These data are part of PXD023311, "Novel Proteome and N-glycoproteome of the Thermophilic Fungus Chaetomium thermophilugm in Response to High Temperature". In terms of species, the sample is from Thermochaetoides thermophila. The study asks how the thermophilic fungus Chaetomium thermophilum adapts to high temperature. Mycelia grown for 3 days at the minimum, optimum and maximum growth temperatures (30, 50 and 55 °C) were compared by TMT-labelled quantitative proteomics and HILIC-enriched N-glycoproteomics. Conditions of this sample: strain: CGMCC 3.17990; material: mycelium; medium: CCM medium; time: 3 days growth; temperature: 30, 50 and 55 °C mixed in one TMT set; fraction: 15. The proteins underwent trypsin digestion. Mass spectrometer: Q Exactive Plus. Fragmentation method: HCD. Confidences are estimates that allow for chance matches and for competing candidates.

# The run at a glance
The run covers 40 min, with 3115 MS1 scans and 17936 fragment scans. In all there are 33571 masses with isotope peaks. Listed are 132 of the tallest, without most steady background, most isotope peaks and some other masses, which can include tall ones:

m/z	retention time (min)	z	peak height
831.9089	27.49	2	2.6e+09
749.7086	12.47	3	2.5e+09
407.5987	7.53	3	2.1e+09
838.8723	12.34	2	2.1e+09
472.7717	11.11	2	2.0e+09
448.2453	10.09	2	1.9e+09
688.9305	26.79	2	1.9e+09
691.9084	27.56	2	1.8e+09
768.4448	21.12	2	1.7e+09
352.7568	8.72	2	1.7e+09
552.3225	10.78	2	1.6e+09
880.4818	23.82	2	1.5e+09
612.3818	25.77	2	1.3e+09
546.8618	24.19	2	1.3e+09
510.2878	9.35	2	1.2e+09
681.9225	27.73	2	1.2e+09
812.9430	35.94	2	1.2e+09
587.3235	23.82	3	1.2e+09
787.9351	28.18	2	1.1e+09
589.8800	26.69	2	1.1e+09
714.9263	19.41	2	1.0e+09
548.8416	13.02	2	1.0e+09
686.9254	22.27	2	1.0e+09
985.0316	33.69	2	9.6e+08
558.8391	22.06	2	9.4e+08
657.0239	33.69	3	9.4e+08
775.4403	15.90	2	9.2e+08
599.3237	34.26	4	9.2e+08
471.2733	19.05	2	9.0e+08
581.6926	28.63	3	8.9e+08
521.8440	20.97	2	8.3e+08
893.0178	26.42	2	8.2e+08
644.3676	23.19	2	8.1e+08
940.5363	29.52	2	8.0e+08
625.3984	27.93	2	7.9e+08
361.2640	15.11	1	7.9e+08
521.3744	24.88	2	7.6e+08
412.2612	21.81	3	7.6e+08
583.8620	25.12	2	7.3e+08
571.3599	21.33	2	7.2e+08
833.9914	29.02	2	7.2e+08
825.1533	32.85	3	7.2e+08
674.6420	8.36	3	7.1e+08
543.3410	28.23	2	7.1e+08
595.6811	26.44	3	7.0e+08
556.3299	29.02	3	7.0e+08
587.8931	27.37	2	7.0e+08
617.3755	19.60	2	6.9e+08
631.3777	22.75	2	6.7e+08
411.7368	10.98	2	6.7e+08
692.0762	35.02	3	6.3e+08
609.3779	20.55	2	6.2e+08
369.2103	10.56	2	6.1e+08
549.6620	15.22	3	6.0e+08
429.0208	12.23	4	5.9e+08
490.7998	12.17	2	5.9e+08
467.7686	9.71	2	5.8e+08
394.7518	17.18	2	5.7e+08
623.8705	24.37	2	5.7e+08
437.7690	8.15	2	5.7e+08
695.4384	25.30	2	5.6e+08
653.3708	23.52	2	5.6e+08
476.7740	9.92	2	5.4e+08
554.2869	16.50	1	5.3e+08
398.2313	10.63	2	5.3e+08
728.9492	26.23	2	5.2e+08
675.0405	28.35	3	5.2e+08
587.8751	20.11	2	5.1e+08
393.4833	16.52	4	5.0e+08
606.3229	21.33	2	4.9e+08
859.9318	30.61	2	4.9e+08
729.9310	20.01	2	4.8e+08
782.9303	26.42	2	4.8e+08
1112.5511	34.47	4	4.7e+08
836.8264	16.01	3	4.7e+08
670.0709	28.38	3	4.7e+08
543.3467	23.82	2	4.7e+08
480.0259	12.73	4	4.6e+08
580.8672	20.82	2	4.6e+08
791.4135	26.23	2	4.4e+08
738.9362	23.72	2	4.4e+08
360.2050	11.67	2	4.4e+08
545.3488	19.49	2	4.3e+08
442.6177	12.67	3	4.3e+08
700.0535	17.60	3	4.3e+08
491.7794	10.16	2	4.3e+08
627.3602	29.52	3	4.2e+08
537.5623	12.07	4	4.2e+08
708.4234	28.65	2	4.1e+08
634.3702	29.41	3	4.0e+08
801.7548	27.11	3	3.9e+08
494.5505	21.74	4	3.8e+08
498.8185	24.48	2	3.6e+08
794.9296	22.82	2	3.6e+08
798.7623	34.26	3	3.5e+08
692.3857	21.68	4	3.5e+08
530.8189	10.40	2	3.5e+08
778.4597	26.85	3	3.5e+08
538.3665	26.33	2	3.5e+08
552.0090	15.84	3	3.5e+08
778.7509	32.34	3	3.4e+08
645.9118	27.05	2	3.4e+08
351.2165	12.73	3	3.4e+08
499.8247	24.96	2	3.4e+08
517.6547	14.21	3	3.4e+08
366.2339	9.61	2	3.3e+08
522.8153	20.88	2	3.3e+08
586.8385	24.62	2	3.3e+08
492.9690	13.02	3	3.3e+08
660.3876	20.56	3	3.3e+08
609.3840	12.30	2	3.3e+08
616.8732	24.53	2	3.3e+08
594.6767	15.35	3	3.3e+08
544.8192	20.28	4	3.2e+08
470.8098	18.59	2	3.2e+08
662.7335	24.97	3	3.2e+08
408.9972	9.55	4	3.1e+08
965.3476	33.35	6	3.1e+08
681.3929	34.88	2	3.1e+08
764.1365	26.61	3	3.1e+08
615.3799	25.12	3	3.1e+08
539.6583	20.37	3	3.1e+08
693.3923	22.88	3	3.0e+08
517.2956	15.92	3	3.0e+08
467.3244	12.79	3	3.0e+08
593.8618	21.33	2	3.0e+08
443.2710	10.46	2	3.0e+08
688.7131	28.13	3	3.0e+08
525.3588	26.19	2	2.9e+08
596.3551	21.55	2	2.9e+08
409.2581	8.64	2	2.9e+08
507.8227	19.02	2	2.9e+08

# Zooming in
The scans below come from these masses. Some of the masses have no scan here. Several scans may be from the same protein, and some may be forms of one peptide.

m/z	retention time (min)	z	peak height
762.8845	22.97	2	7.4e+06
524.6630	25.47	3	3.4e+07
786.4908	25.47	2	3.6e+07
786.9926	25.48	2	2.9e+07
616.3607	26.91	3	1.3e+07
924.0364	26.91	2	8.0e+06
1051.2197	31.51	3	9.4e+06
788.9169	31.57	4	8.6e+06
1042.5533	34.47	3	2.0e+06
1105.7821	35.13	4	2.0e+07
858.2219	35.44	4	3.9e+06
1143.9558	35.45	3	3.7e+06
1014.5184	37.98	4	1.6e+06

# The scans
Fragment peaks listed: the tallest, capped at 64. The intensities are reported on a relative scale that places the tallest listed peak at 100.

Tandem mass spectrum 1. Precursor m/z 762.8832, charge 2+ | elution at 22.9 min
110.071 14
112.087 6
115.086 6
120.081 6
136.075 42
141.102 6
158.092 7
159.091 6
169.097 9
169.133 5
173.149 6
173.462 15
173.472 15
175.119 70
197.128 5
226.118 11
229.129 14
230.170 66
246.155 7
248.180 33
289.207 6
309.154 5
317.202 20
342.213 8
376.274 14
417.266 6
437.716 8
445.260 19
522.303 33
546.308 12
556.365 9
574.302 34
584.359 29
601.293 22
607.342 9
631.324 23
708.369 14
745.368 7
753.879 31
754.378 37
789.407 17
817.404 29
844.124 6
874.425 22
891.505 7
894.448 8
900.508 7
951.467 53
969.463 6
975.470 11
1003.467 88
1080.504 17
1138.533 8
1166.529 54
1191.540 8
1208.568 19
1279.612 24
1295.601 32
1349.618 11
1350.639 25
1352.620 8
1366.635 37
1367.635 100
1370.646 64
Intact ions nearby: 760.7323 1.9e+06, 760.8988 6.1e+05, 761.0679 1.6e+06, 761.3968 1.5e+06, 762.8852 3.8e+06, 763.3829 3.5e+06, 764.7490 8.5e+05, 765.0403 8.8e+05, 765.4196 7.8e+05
Peak assignments: 175.119 y1 +R, 246.155 y2 +A, 522.303 y4 +YL, 708.369 y6 +GE, 894.448 y7 +W, 951.467 y8 +G, 1080.504 y9 +E, 1208.568 y10 +Q, 317.202 b1 +[TMT6plex]-S, 445.260 b2 +Q, 574.302 b3 +E, 631.324 b4 +G, 817.404 b5 +W, 874.425 b6 +G, 1003.467 b7 +E, 1166.529 b8 +Y, 1279.612 b9 +L, 1350.639 b10 +A, 158.092 y1-NH3, 229.129 y2-NH3, 342.213 y3-NH3, 1191.540 y10-NH3, 289.207 a1, 417.266 a2, 546.308 a3, 789.407 a5, 975.470 a7, 1138.533 a8, 753.879 prec-H2O^2+, 754.378 prec-NH3^2+, 112.087 imm(R-NH3), 136.075 imm(Y), 159.091 imm(W), 230.170 whole tag
Top candidate: [TMT6plex]-SQEGWGEYLAR [0.99]

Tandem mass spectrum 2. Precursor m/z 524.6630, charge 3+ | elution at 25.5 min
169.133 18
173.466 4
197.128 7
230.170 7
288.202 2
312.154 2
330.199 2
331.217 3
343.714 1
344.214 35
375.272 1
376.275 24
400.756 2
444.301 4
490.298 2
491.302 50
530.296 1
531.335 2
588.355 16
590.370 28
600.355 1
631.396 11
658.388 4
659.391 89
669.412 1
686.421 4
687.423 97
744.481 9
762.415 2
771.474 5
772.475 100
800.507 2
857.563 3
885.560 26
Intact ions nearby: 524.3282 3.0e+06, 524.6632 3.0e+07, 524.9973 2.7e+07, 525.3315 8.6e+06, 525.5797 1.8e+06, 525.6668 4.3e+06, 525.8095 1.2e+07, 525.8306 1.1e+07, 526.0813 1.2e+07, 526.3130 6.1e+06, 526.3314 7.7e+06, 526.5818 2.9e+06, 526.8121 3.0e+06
Peak assignments: 376.275 y1 +K[TMT6plex], 491.302 y2 +D, 590.370 y3 +V, 687.423 y4 +P, 344.214 y4^2+, 800.507 y5 +L, 400.756 y5^2+, 331.217 b1 +[TMT6plex]-T, 444.301 b2 +I, 531.335 b3 +S, 588.355 b4 +G, 659.391 b5 +A, 772.475 b6 +L, 885.560 b7 +L, 669.412 y4-H2O, 631.396 a5, 744.481 a6, 857.563 a7, 169.133 internal-PV-CO, 197.128 internal-PV, 312.154 internal-PVD, 230.170 whole tag
Top candidate: [TMT6plex]-TISGALLPVDK[TMT6plex] [0.99]

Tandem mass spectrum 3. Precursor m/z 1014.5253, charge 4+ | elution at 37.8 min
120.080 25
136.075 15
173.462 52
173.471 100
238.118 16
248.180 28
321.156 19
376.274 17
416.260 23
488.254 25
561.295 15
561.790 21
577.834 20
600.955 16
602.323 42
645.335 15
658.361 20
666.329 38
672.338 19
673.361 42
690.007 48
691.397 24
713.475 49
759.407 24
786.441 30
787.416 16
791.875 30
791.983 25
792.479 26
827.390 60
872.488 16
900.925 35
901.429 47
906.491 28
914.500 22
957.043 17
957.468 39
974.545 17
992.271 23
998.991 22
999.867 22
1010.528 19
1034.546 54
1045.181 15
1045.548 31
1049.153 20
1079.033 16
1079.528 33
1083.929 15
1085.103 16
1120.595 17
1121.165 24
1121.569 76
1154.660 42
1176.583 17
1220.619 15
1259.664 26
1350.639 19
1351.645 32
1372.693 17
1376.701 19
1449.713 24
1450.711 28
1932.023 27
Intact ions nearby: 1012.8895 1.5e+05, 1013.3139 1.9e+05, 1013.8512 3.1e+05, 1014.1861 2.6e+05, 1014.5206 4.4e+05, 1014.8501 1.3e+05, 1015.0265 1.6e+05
Peak assignments: 488.254 y4, 658.361 y6 +GI, 759.407 y7 +T, 872.488 y8 +I, 1259.664 y12, 561.790 b8^2+, 791.875 b12^2+, 827.390 b13^2+ +A, 900.925 b14^2+ +F, 957.468 b15^2+ +L, 1079.033 b18^2+ +TAA, 1220.619 b21^2+ +VLA, 1449.713 b11-H2O, 998.991 b16-H2O^2+, 120.080 imm(F), 901.429 b14^2+ M+1, 1079.528 b18^2+ M+1, 1450.711 b11-H2O M+1
Top candidate: [TMT6plex]-AIPHVDMEPM[Oxidation]TDAFLTAAVLAAVADGTTQITGIANQR [0.75]; alternatively [TMT6plex]-AIPHVDM[Oxidation]EPMTDAFLTAAVLAAVADGTTQITGIANQR [0.15]
Further peaks fit a co-eluting peptide: [TMT6plex]-VAYQSQQSPASTLVSSMMQLAGEIGAR (3+, m/z 1013.86): 416.260 y4, 602.323 y6, 673.361 y7, 691.397 b4, 786.441 y8, 914.500 y9, 1034.546 b7, 1121.569 b8, 1176.583 y11, 1350.639 y13, 1376.701 b11

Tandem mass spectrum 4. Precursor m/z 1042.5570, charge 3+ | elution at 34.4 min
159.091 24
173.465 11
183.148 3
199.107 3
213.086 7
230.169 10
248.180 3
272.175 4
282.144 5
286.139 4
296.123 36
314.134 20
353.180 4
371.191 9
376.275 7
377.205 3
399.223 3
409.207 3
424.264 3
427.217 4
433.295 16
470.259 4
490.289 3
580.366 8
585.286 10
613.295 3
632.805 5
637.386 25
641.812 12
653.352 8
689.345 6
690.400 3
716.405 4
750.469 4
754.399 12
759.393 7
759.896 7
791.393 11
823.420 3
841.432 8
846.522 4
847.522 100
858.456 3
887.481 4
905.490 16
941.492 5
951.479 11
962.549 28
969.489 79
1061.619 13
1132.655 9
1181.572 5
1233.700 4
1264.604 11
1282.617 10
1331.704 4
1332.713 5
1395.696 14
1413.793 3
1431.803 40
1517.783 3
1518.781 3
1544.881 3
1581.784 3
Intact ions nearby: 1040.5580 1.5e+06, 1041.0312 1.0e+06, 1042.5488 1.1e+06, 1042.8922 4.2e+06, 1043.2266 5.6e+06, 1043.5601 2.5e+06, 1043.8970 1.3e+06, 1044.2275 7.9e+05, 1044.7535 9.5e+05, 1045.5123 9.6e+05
Peak assignments: 376.275 y1 +K[TMT6plex], 433.295 y2 +G, 580.366 y3 +F, 637.386 y4 +G, 750.469 y5 +L, 847.522 y6 +P, 424.264 y6^2+, 962.549 y7 +D, 1061.619 y8 +V, 1132.655 y9 +A, 1233.700 y10 +T, 1431.803 y12 +PT, 716.405 y12^2+, 1544.881 y13 +I, 377.205 b1 +[TMT6plex]-M[Oxidation], 490.289 b2 +L, 653.352 b3 +Y, 754.399 b4 +T, 841.432 b5 +S, 969.489 b6 +Q, 1181.572 b8 +PD, 1282.617 b9 +T, 1395.696 b10 +I, 1581.784 b11 +W, 1413.793 y12-H2O, 690.400 b4-CH4SO, 823.420 b5-H2O, 905.490 b6-CH4SO, 951.479 b6-H2O, 1264.604 b9-H2O, 1331.704 b10-CH4SO, 1517.783 b11-CH4SO, 941.492 a6, 199.107 internal-PT, 213.086 internal-PD, 286.139 internal-AVD, 296.123 internal-PDT-H2O, 314.134 internal-PDT, 371.191 internal-PTTA, 427.217 internal-PDTI, 470.259 internal-PTTAV, 585.286 internal-PTTAVD, 613.295 internal-PDTIW, 159.091 imm(W), 230.169 whole tag, 1332.713 b10-CH4SO M+1, 1518.781 b11-CH4SO M+1
Top candidate: [TMT6plex]-M[Oxidation]LYTSQPDTIWIPTTAVDPLGFGK[TMT6plex] [0.99]

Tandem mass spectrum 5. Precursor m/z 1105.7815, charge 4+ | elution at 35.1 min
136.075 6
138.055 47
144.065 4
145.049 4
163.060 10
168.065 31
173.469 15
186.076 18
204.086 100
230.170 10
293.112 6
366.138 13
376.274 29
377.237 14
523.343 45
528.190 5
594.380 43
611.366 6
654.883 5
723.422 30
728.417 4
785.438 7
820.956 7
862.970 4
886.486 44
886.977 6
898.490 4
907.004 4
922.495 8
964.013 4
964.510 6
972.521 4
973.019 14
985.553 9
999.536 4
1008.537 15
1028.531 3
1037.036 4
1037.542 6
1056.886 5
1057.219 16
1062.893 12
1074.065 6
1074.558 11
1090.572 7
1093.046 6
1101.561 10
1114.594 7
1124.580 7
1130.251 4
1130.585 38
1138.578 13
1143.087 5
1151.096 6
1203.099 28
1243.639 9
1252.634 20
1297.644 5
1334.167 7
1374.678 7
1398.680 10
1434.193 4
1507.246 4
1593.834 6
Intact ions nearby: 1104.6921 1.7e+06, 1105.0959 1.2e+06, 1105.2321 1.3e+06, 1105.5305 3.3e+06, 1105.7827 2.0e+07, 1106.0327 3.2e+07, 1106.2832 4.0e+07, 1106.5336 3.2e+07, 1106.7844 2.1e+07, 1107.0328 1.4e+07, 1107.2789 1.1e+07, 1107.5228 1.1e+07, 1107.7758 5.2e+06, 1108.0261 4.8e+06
Peak assignments: nothing assigned
Top candidate: not identified

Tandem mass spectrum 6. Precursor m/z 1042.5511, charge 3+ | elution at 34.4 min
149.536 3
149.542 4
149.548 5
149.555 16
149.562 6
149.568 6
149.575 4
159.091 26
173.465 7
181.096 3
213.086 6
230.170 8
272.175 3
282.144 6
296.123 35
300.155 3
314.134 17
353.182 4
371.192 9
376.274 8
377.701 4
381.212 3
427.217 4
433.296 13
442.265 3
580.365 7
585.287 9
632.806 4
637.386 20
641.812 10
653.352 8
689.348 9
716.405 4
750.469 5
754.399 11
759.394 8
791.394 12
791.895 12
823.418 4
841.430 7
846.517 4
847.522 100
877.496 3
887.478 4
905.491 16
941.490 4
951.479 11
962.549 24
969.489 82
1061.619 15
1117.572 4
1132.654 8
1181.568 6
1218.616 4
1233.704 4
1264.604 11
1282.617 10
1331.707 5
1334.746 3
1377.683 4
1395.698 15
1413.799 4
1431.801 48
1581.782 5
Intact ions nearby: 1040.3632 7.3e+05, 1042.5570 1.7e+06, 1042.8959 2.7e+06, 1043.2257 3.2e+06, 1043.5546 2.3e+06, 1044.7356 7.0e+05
The same precursor as scan 4 and at about the same time. Shared peaks include scan 4's y5, y6, y7, y8, y9, y10, y12 and y12^2+.
Peak assignments: 376.274 y1 +K[TMT6plex], 433.296 y2 +G, 580.365 y3 +F, 637.386 y4 +G, 750.469 y5 +L, 847.522 y6 +P, 962.549 y7 +D, 1061.619 y8 +V, 1132.654 y9 +A, 1233.704 y10 +T, 1334.746 y11 +T, 1431.801 y12 +P, 716.405 y12^2+, 653.352 b3 +[TMT6plex]-M[Oxidation]LY, 754.399 b4 +T, 841.430 b5 +S, 969.489 b6 +Q, 1181.568 b8 +PD, 1282.617 b9 +T, 1395.698 b10 +I, 1581.782 b11 +W, 1413.799 y12-H2O, 823.418 b5-H2O, 905.491 b6-CH4SO, 951.479 b6-H2O, 1117.572 b8-CH4SO, 1218.616 b9-CH4SO, 1264.604 b9-H2O, 1331.707 b10-CH4SO, 1377.683 b10-H2O, 941.490 a6, 213.086 internal-PD, 282.144 internal-PTT-H2O, 296.123 internal-PDT-H2O, 300.155 internal-PTT, 314.134 internal-PDT, 371.192 internal-PTTA, 427.217 internal-PDTI, 585.287 internal-PTTAVD, 159.091 imm(W), 230.170 whole tag
Top candidate: [TMT6plex]-M[Oxidation]LYTSQPDTIWIPTTAVDPLGFGK[TMT6plex] [0.90]

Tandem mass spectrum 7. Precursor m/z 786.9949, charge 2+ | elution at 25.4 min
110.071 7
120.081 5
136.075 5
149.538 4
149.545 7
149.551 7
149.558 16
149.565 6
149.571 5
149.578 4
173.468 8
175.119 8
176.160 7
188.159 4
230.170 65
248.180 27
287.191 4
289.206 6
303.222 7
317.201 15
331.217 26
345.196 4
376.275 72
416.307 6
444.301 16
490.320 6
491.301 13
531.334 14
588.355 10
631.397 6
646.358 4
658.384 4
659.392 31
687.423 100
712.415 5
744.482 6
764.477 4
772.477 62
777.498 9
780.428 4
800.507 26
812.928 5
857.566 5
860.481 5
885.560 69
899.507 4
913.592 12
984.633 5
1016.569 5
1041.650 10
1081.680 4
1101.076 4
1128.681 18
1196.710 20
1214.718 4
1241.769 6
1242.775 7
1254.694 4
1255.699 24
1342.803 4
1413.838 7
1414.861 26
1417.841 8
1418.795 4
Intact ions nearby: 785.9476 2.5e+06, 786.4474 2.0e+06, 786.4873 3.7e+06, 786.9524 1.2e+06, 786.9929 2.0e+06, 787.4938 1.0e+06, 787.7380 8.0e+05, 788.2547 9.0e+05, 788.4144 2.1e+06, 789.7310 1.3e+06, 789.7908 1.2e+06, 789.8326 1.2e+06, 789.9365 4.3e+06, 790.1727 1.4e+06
Peak assignments: 376.275 y1 +K[TMT6plex], 491.301 y2 +D, 687.423 y4 +PV, 800.507 y5 +L, 913.592 y6 +L, 984.633 y7 +A, 1041.650 y8 +G, 1128.681 y9 +S, 1241.769 y10 +I, 331.217 b1 +[TMT6plex]-T, 444.301 b2 +I, 531.334 b3 +S, 588.355 b4 +G, 659.392 b5 +A, 772.477 b6 +L, 885.560 b7 +L, 1081.680 b9 +PV, 1196.710 b10 +D, 303.222 a1, 416.307 a2, 631.397 a5, 744.482 a6, 857.566 a7, 230.170 whole tag, 1242.775 y10 M+1
Top candidate: [TMT6plex]-TISGALLPVDK[TMT6plex] as its M+1 isotope [0.99]

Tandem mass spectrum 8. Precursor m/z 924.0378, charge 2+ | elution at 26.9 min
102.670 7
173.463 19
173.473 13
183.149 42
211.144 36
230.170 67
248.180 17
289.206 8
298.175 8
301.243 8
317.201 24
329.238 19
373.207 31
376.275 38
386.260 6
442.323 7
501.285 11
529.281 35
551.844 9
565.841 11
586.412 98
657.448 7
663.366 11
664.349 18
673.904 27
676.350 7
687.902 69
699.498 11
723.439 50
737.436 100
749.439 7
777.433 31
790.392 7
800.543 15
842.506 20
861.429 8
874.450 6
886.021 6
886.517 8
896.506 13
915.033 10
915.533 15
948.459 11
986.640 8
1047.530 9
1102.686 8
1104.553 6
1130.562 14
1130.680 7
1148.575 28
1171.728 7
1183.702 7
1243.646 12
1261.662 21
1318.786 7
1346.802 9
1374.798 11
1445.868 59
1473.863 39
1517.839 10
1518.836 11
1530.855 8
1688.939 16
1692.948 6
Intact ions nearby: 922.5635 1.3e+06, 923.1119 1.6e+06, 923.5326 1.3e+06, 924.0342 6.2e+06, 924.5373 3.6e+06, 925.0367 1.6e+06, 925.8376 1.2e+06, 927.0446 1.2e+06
Peak assignments: 376.275 y1 +K[TMT6plex], 586.412 y3 +PL, 699.498 y4 +I, 800.543 y5 +T, 986.640 y7 +SV, 1171.728 y10 +GGA, 1318.786 y11 +F, 317.201 b1 +[TMT6plex]-S, 529.281 b3 +PD, 676.350 b4 +F, 790.392 b6 +GG, 861.429 b7 +A, 948.459 b8 +S, 1047.530 b9 +V, 1148.575 b10 +T, 1261.662 b11 +I, 1130.562 b10-H2O, 1243.646 b11-H2O, 289.206 a1, 386.260 a2, 501.285 a3, 915.033 prec-H2O^2+, 230.170 whole tag, 915.533 prec-H2O^2+ M+1
Top candidate: [TMT6plex]-SPDFGGASVTIPLK[TMT6plex] [0.99]

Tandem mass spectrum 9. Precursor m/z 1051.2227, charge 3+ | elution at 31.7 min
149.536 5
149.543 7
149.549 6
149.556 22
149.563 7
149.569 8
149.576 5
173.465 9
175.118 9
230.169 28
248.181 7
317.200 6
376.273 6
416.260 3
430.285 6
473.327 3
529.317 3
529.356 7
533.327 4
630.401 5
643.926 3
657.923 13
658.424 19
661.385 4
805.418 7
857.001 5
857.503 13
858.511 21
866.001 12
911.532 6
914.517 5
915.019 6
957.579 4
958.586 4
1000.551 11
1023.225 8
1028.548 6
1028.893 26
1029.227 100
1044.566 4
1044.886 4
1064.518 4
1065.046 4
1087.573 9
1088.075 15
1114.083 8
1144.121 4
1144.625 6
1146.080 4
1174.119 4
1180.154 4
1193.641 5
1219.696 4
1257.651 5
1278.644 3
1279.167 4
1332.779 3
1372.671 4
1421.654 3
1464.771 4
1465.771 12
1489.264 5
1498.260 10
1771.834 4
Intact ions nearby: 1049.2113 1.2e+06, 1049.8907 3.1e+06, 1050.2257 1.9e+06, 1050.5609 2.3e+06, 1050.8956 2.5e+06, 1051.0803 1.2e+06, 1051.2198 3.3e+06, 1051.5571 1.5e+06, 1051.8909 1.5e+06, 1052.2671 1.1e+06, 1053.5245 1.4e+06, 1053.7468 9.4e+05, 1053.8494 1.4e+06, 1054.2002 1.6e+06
Peak assignments: 175.118 y1 +R, 805.418 y6, 1219.696 y8 +GK[TMT6plex], 1332.779 y9 +I, 866.001 y13^2+, 533.327 b3 +[TMT6plex]-FGV, 661.385 b4 +Q, 1421.654 b10, 1174.119 b17^2+, 1489.264 b22^2+, 857.001 y13-H2O^2+, 914.517 y14-H2O^2+, 230.169 whole tag, 915.019 y14-H2O^2+ M+1
Top candidate: [TMT6plex]-FGVQC[Carbamidomethyl]NELEDGIEVIGK[TMT6plex]PYQELR [0.90]

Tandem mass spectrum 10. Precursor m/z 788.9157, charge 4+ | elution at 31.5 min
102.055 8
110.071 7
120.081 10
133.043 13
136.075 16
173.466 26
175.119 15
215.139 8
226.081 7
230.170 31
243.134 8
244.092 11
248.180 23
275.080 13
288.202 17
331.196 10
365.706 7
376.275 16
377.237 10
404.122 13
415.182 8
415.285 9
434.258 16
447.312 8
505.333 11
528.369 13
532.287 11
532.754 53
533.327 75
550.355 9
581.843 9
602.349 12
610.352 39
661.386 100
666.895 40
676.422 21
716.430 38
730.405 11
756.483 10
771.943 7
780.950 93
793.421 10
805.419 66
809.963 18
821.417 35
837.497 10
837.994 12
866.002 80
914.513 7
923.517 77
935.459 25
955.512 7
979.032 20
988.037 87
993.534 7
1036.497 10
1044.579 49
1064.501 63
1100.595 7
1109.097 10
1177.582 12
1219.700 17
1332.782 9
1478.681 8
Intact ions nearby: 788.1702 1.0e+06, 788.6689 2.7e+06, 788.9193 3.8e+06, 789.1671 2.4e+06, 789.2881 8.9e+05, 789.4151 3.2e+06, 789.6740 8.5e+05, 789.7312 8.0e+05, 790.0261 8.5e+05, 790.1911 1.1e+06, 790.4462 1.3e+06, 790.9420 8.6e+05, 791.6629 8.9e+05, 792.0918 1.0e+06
Peak assignments: 175.119 y1 +R, 288.202 y2 +L, 805.419 y6, 581.843 y7^2+ +K[TMT6plex], 1219.700 y8 +G, 610.352 y8^2+, 1332.782 y9 +I, 666.895 y9^2+, 716.430 y10^2+ +V, 780.950 y11^2+ +E, 837.497 y12^2+ +I, 866.002 y13^2+ +G, 923.517 y14^2+ +D, 988.037 y15^2+ +E, 1044.579 y16^2+ +L, 1109.097 y17^2+ +E, 377.237 b1 +[TMT6plex]-F, 434.258 b2 +G, 533.327 b3 +V, 661.386 b4 +Q, 821.417 b5 +C[Carbamidomethyl], 935.459 b6 +N, 1064.501 b7 +E, 1177.582 b8 +L, 1478.681 b11 +EDG, 771.943 y11-H2O^2+, 914.513 y14-H2O^2+, 979.032 y15-H2O^2+, 1100.595 y17-NH3^2+, 505.333 a3, 793.421 a5, 215.139 internal-EL-CO, 226.081 internal-NE-H2O, 243.134 internal-EL, 244.092 internal-NE, 275.080 internal-C[Carbamidomethyl]N, 404.122 internal-C[Carbamidomethyl]NE, 415.182 internal-LEDG, 415.285 internal-GK[TMT6plex], 528.369 internal-IGK[TMT6plex], 102.055 imm(E), 120.081 imm(F), 133.043 imm(C(cam)), 136.075 imm(Y), 230.170 whole tag, 837.994 y12^2+ M+1
Top candidate: [TMT6plex]-FGVQC[Carbamidomethyl]NELEDGIEVIGK[TMT6plex]PYQELR as its M+1 isotope [0.99]

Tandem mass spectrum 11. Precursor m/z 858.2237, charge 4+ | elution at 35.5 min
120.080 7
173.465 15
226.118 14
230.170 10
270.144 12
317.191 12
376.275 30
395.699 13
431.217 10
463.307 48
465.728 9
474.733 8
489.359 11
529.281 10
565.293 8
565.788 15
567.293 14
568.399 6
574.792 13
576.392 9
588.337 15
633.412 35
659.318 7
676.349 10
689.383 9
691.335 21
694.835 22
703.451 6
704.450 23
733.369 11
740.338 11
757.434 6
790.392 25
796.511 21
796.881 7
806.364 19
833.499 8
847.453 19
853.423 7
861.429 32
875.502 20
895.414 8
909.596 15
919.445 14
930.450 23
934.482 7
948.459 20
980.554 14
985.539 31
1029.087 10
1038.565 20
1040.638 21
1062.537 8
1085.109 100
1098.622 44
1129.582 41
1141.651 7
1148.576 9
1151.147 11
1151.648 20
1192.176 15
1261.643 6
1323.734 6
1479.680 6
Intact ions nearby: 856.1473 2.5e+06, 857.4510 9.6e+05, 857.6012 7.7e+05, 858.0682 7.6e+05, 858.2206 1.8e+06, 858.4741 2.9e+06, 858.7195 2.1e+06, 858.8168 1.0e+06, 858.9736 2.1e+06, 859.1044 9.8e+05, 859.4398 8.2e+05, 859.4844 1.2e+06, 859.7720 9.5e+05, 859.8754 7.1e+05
Compared with scan 8, the neutral mass is about 1582.80 Da heavier. Shared peaks include scan 8's b3, b4, b6, b7, b8 and b10.
Peak assignments: 317.191 y3 +AAR, 691.335 y7, 806.364 y8 +D, 919.445 y9 +L, 1129.582 y11 +PL, 565.293 y11^2+, 1085.109 y18^2+, 1141.651 y19^2+ +I, 1192.176 y20^2+ +T, 1038.565 y28^3+, 529.281 b3 +[TMT6plex]-SPD, 676.349 b4 +F, 733.369 b5 +G, 790.392 b6 +G, 861.429 b7 +A, 948.459 b8 +S, 1148.576 b10 +VT, 1029.087 b16^2+, 1151.147 b18^2+ +IM, 930.450 b8-H2O, 568.399 internal-PLK[TMT6plex], 796.511 internal-PLK[TMT6plex]LD, 909.596 internal-PLK[TMT6plex]LDI, 120.080 imm(F), 230.170 whole tag, 1151.648 b18^2+ M+1
Top candidate: [TMT6plex]-SPDFGGASVTIPLK[TMT6plex]LDIMPLLDSATDAAR [0.99]

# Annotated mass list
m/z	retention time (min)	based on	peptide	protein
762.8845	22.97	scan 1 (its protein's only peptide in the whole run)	[TMT6plex]-SQEGWGEYLAR	Lethal giant larvae (Lgl)-like C-terminal domain-containing protein (G0S2D5) (rests on one peptide)
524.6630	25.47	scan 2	[TMT6plex]-TISGALLPVDK[TMT6plex]	Uncharacterized protein (G0SFJ2)
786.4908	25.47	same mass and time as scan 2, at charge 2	[TMT6plex]-TISGALLPVDK[TMT6plex]	Uncharacterized protein (G0SFJ2)
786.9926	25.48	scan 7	[TMT6plex]-TISGALLPVDK[TMT6plex] as its M+1 isotope	Uncharacterized protein (G0SFJ2)
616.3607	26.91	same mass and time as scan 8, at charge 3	[TMT6plex]-SPDFGGASVTIPLK[TMT6plex]	Pentafunctional AROM polypeptide (G0S061)
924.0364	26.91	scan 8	[TMT6plex]-SPDFGGASVTIPLK[TMT6plex]	Pentafunctional AROM polypeptide (G0S061)
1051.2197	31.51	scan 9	[TMT6plex]-FGVQC[Carbamidomethyl]NELEDGIEVIGK[TMT6plex]PYQELR	Pentafunctional AROM polypeptide (G0S061)
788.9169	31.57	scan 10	[TMT6plex]-FGVQC[Carbamidomethyl]NELEDGIEVIGK[TMT6plex]PYQELR as its M+1 isotope	Pentafunctional AROM polypeptide (G0S061)
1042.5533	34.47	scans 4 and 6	[TMT6plex]-M[Oxidation]LYTSQPDTIWIPTTAVDPLGFGK[TMT6plex]	Uncharacterized protein (G0SFJ2)
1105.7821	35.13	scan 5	no label	-
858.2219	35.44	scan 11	[TMT6plex]-SPDFGGASVTIPLK[TMT6plex]LDIMPLLDSATDAAR	Pentafunctional AROM polypeptide (G0S061)
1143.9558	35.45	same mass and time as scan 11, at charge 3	[TMT6plex]-SPDFGGASVTIPLK[TMT6plex]LDIMPLLDSATDAAR	Pentafunctional AROM polypeptide (G0S061)
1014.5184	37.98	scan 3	[TMT6plex]-AIPHVDMEPM[Oxidation]TDAFLTAAVLAAVADGTTQITGIANQR (site uncertain)	Pentafunctional AROM polypeptide (G0S061)

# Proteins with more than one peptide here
- Scans 2, 4, 6 and 7: 2 peptides of Uncharacterized protein (CTHT_0071030, G0SFJ2, Chaetomium thermophilum). These scans cover residues 1-24 and 264-274 of its 279 residues.
- Scans 3, 8, 9, 10 and 11: 4 peptides of Pentafunctional AROM polypeptide (CTHT_0008860, G0S061, Chaetomium thermophilum). These scans cover residues 715-751, 768-790 and 1340-1368 of its 1581 residues.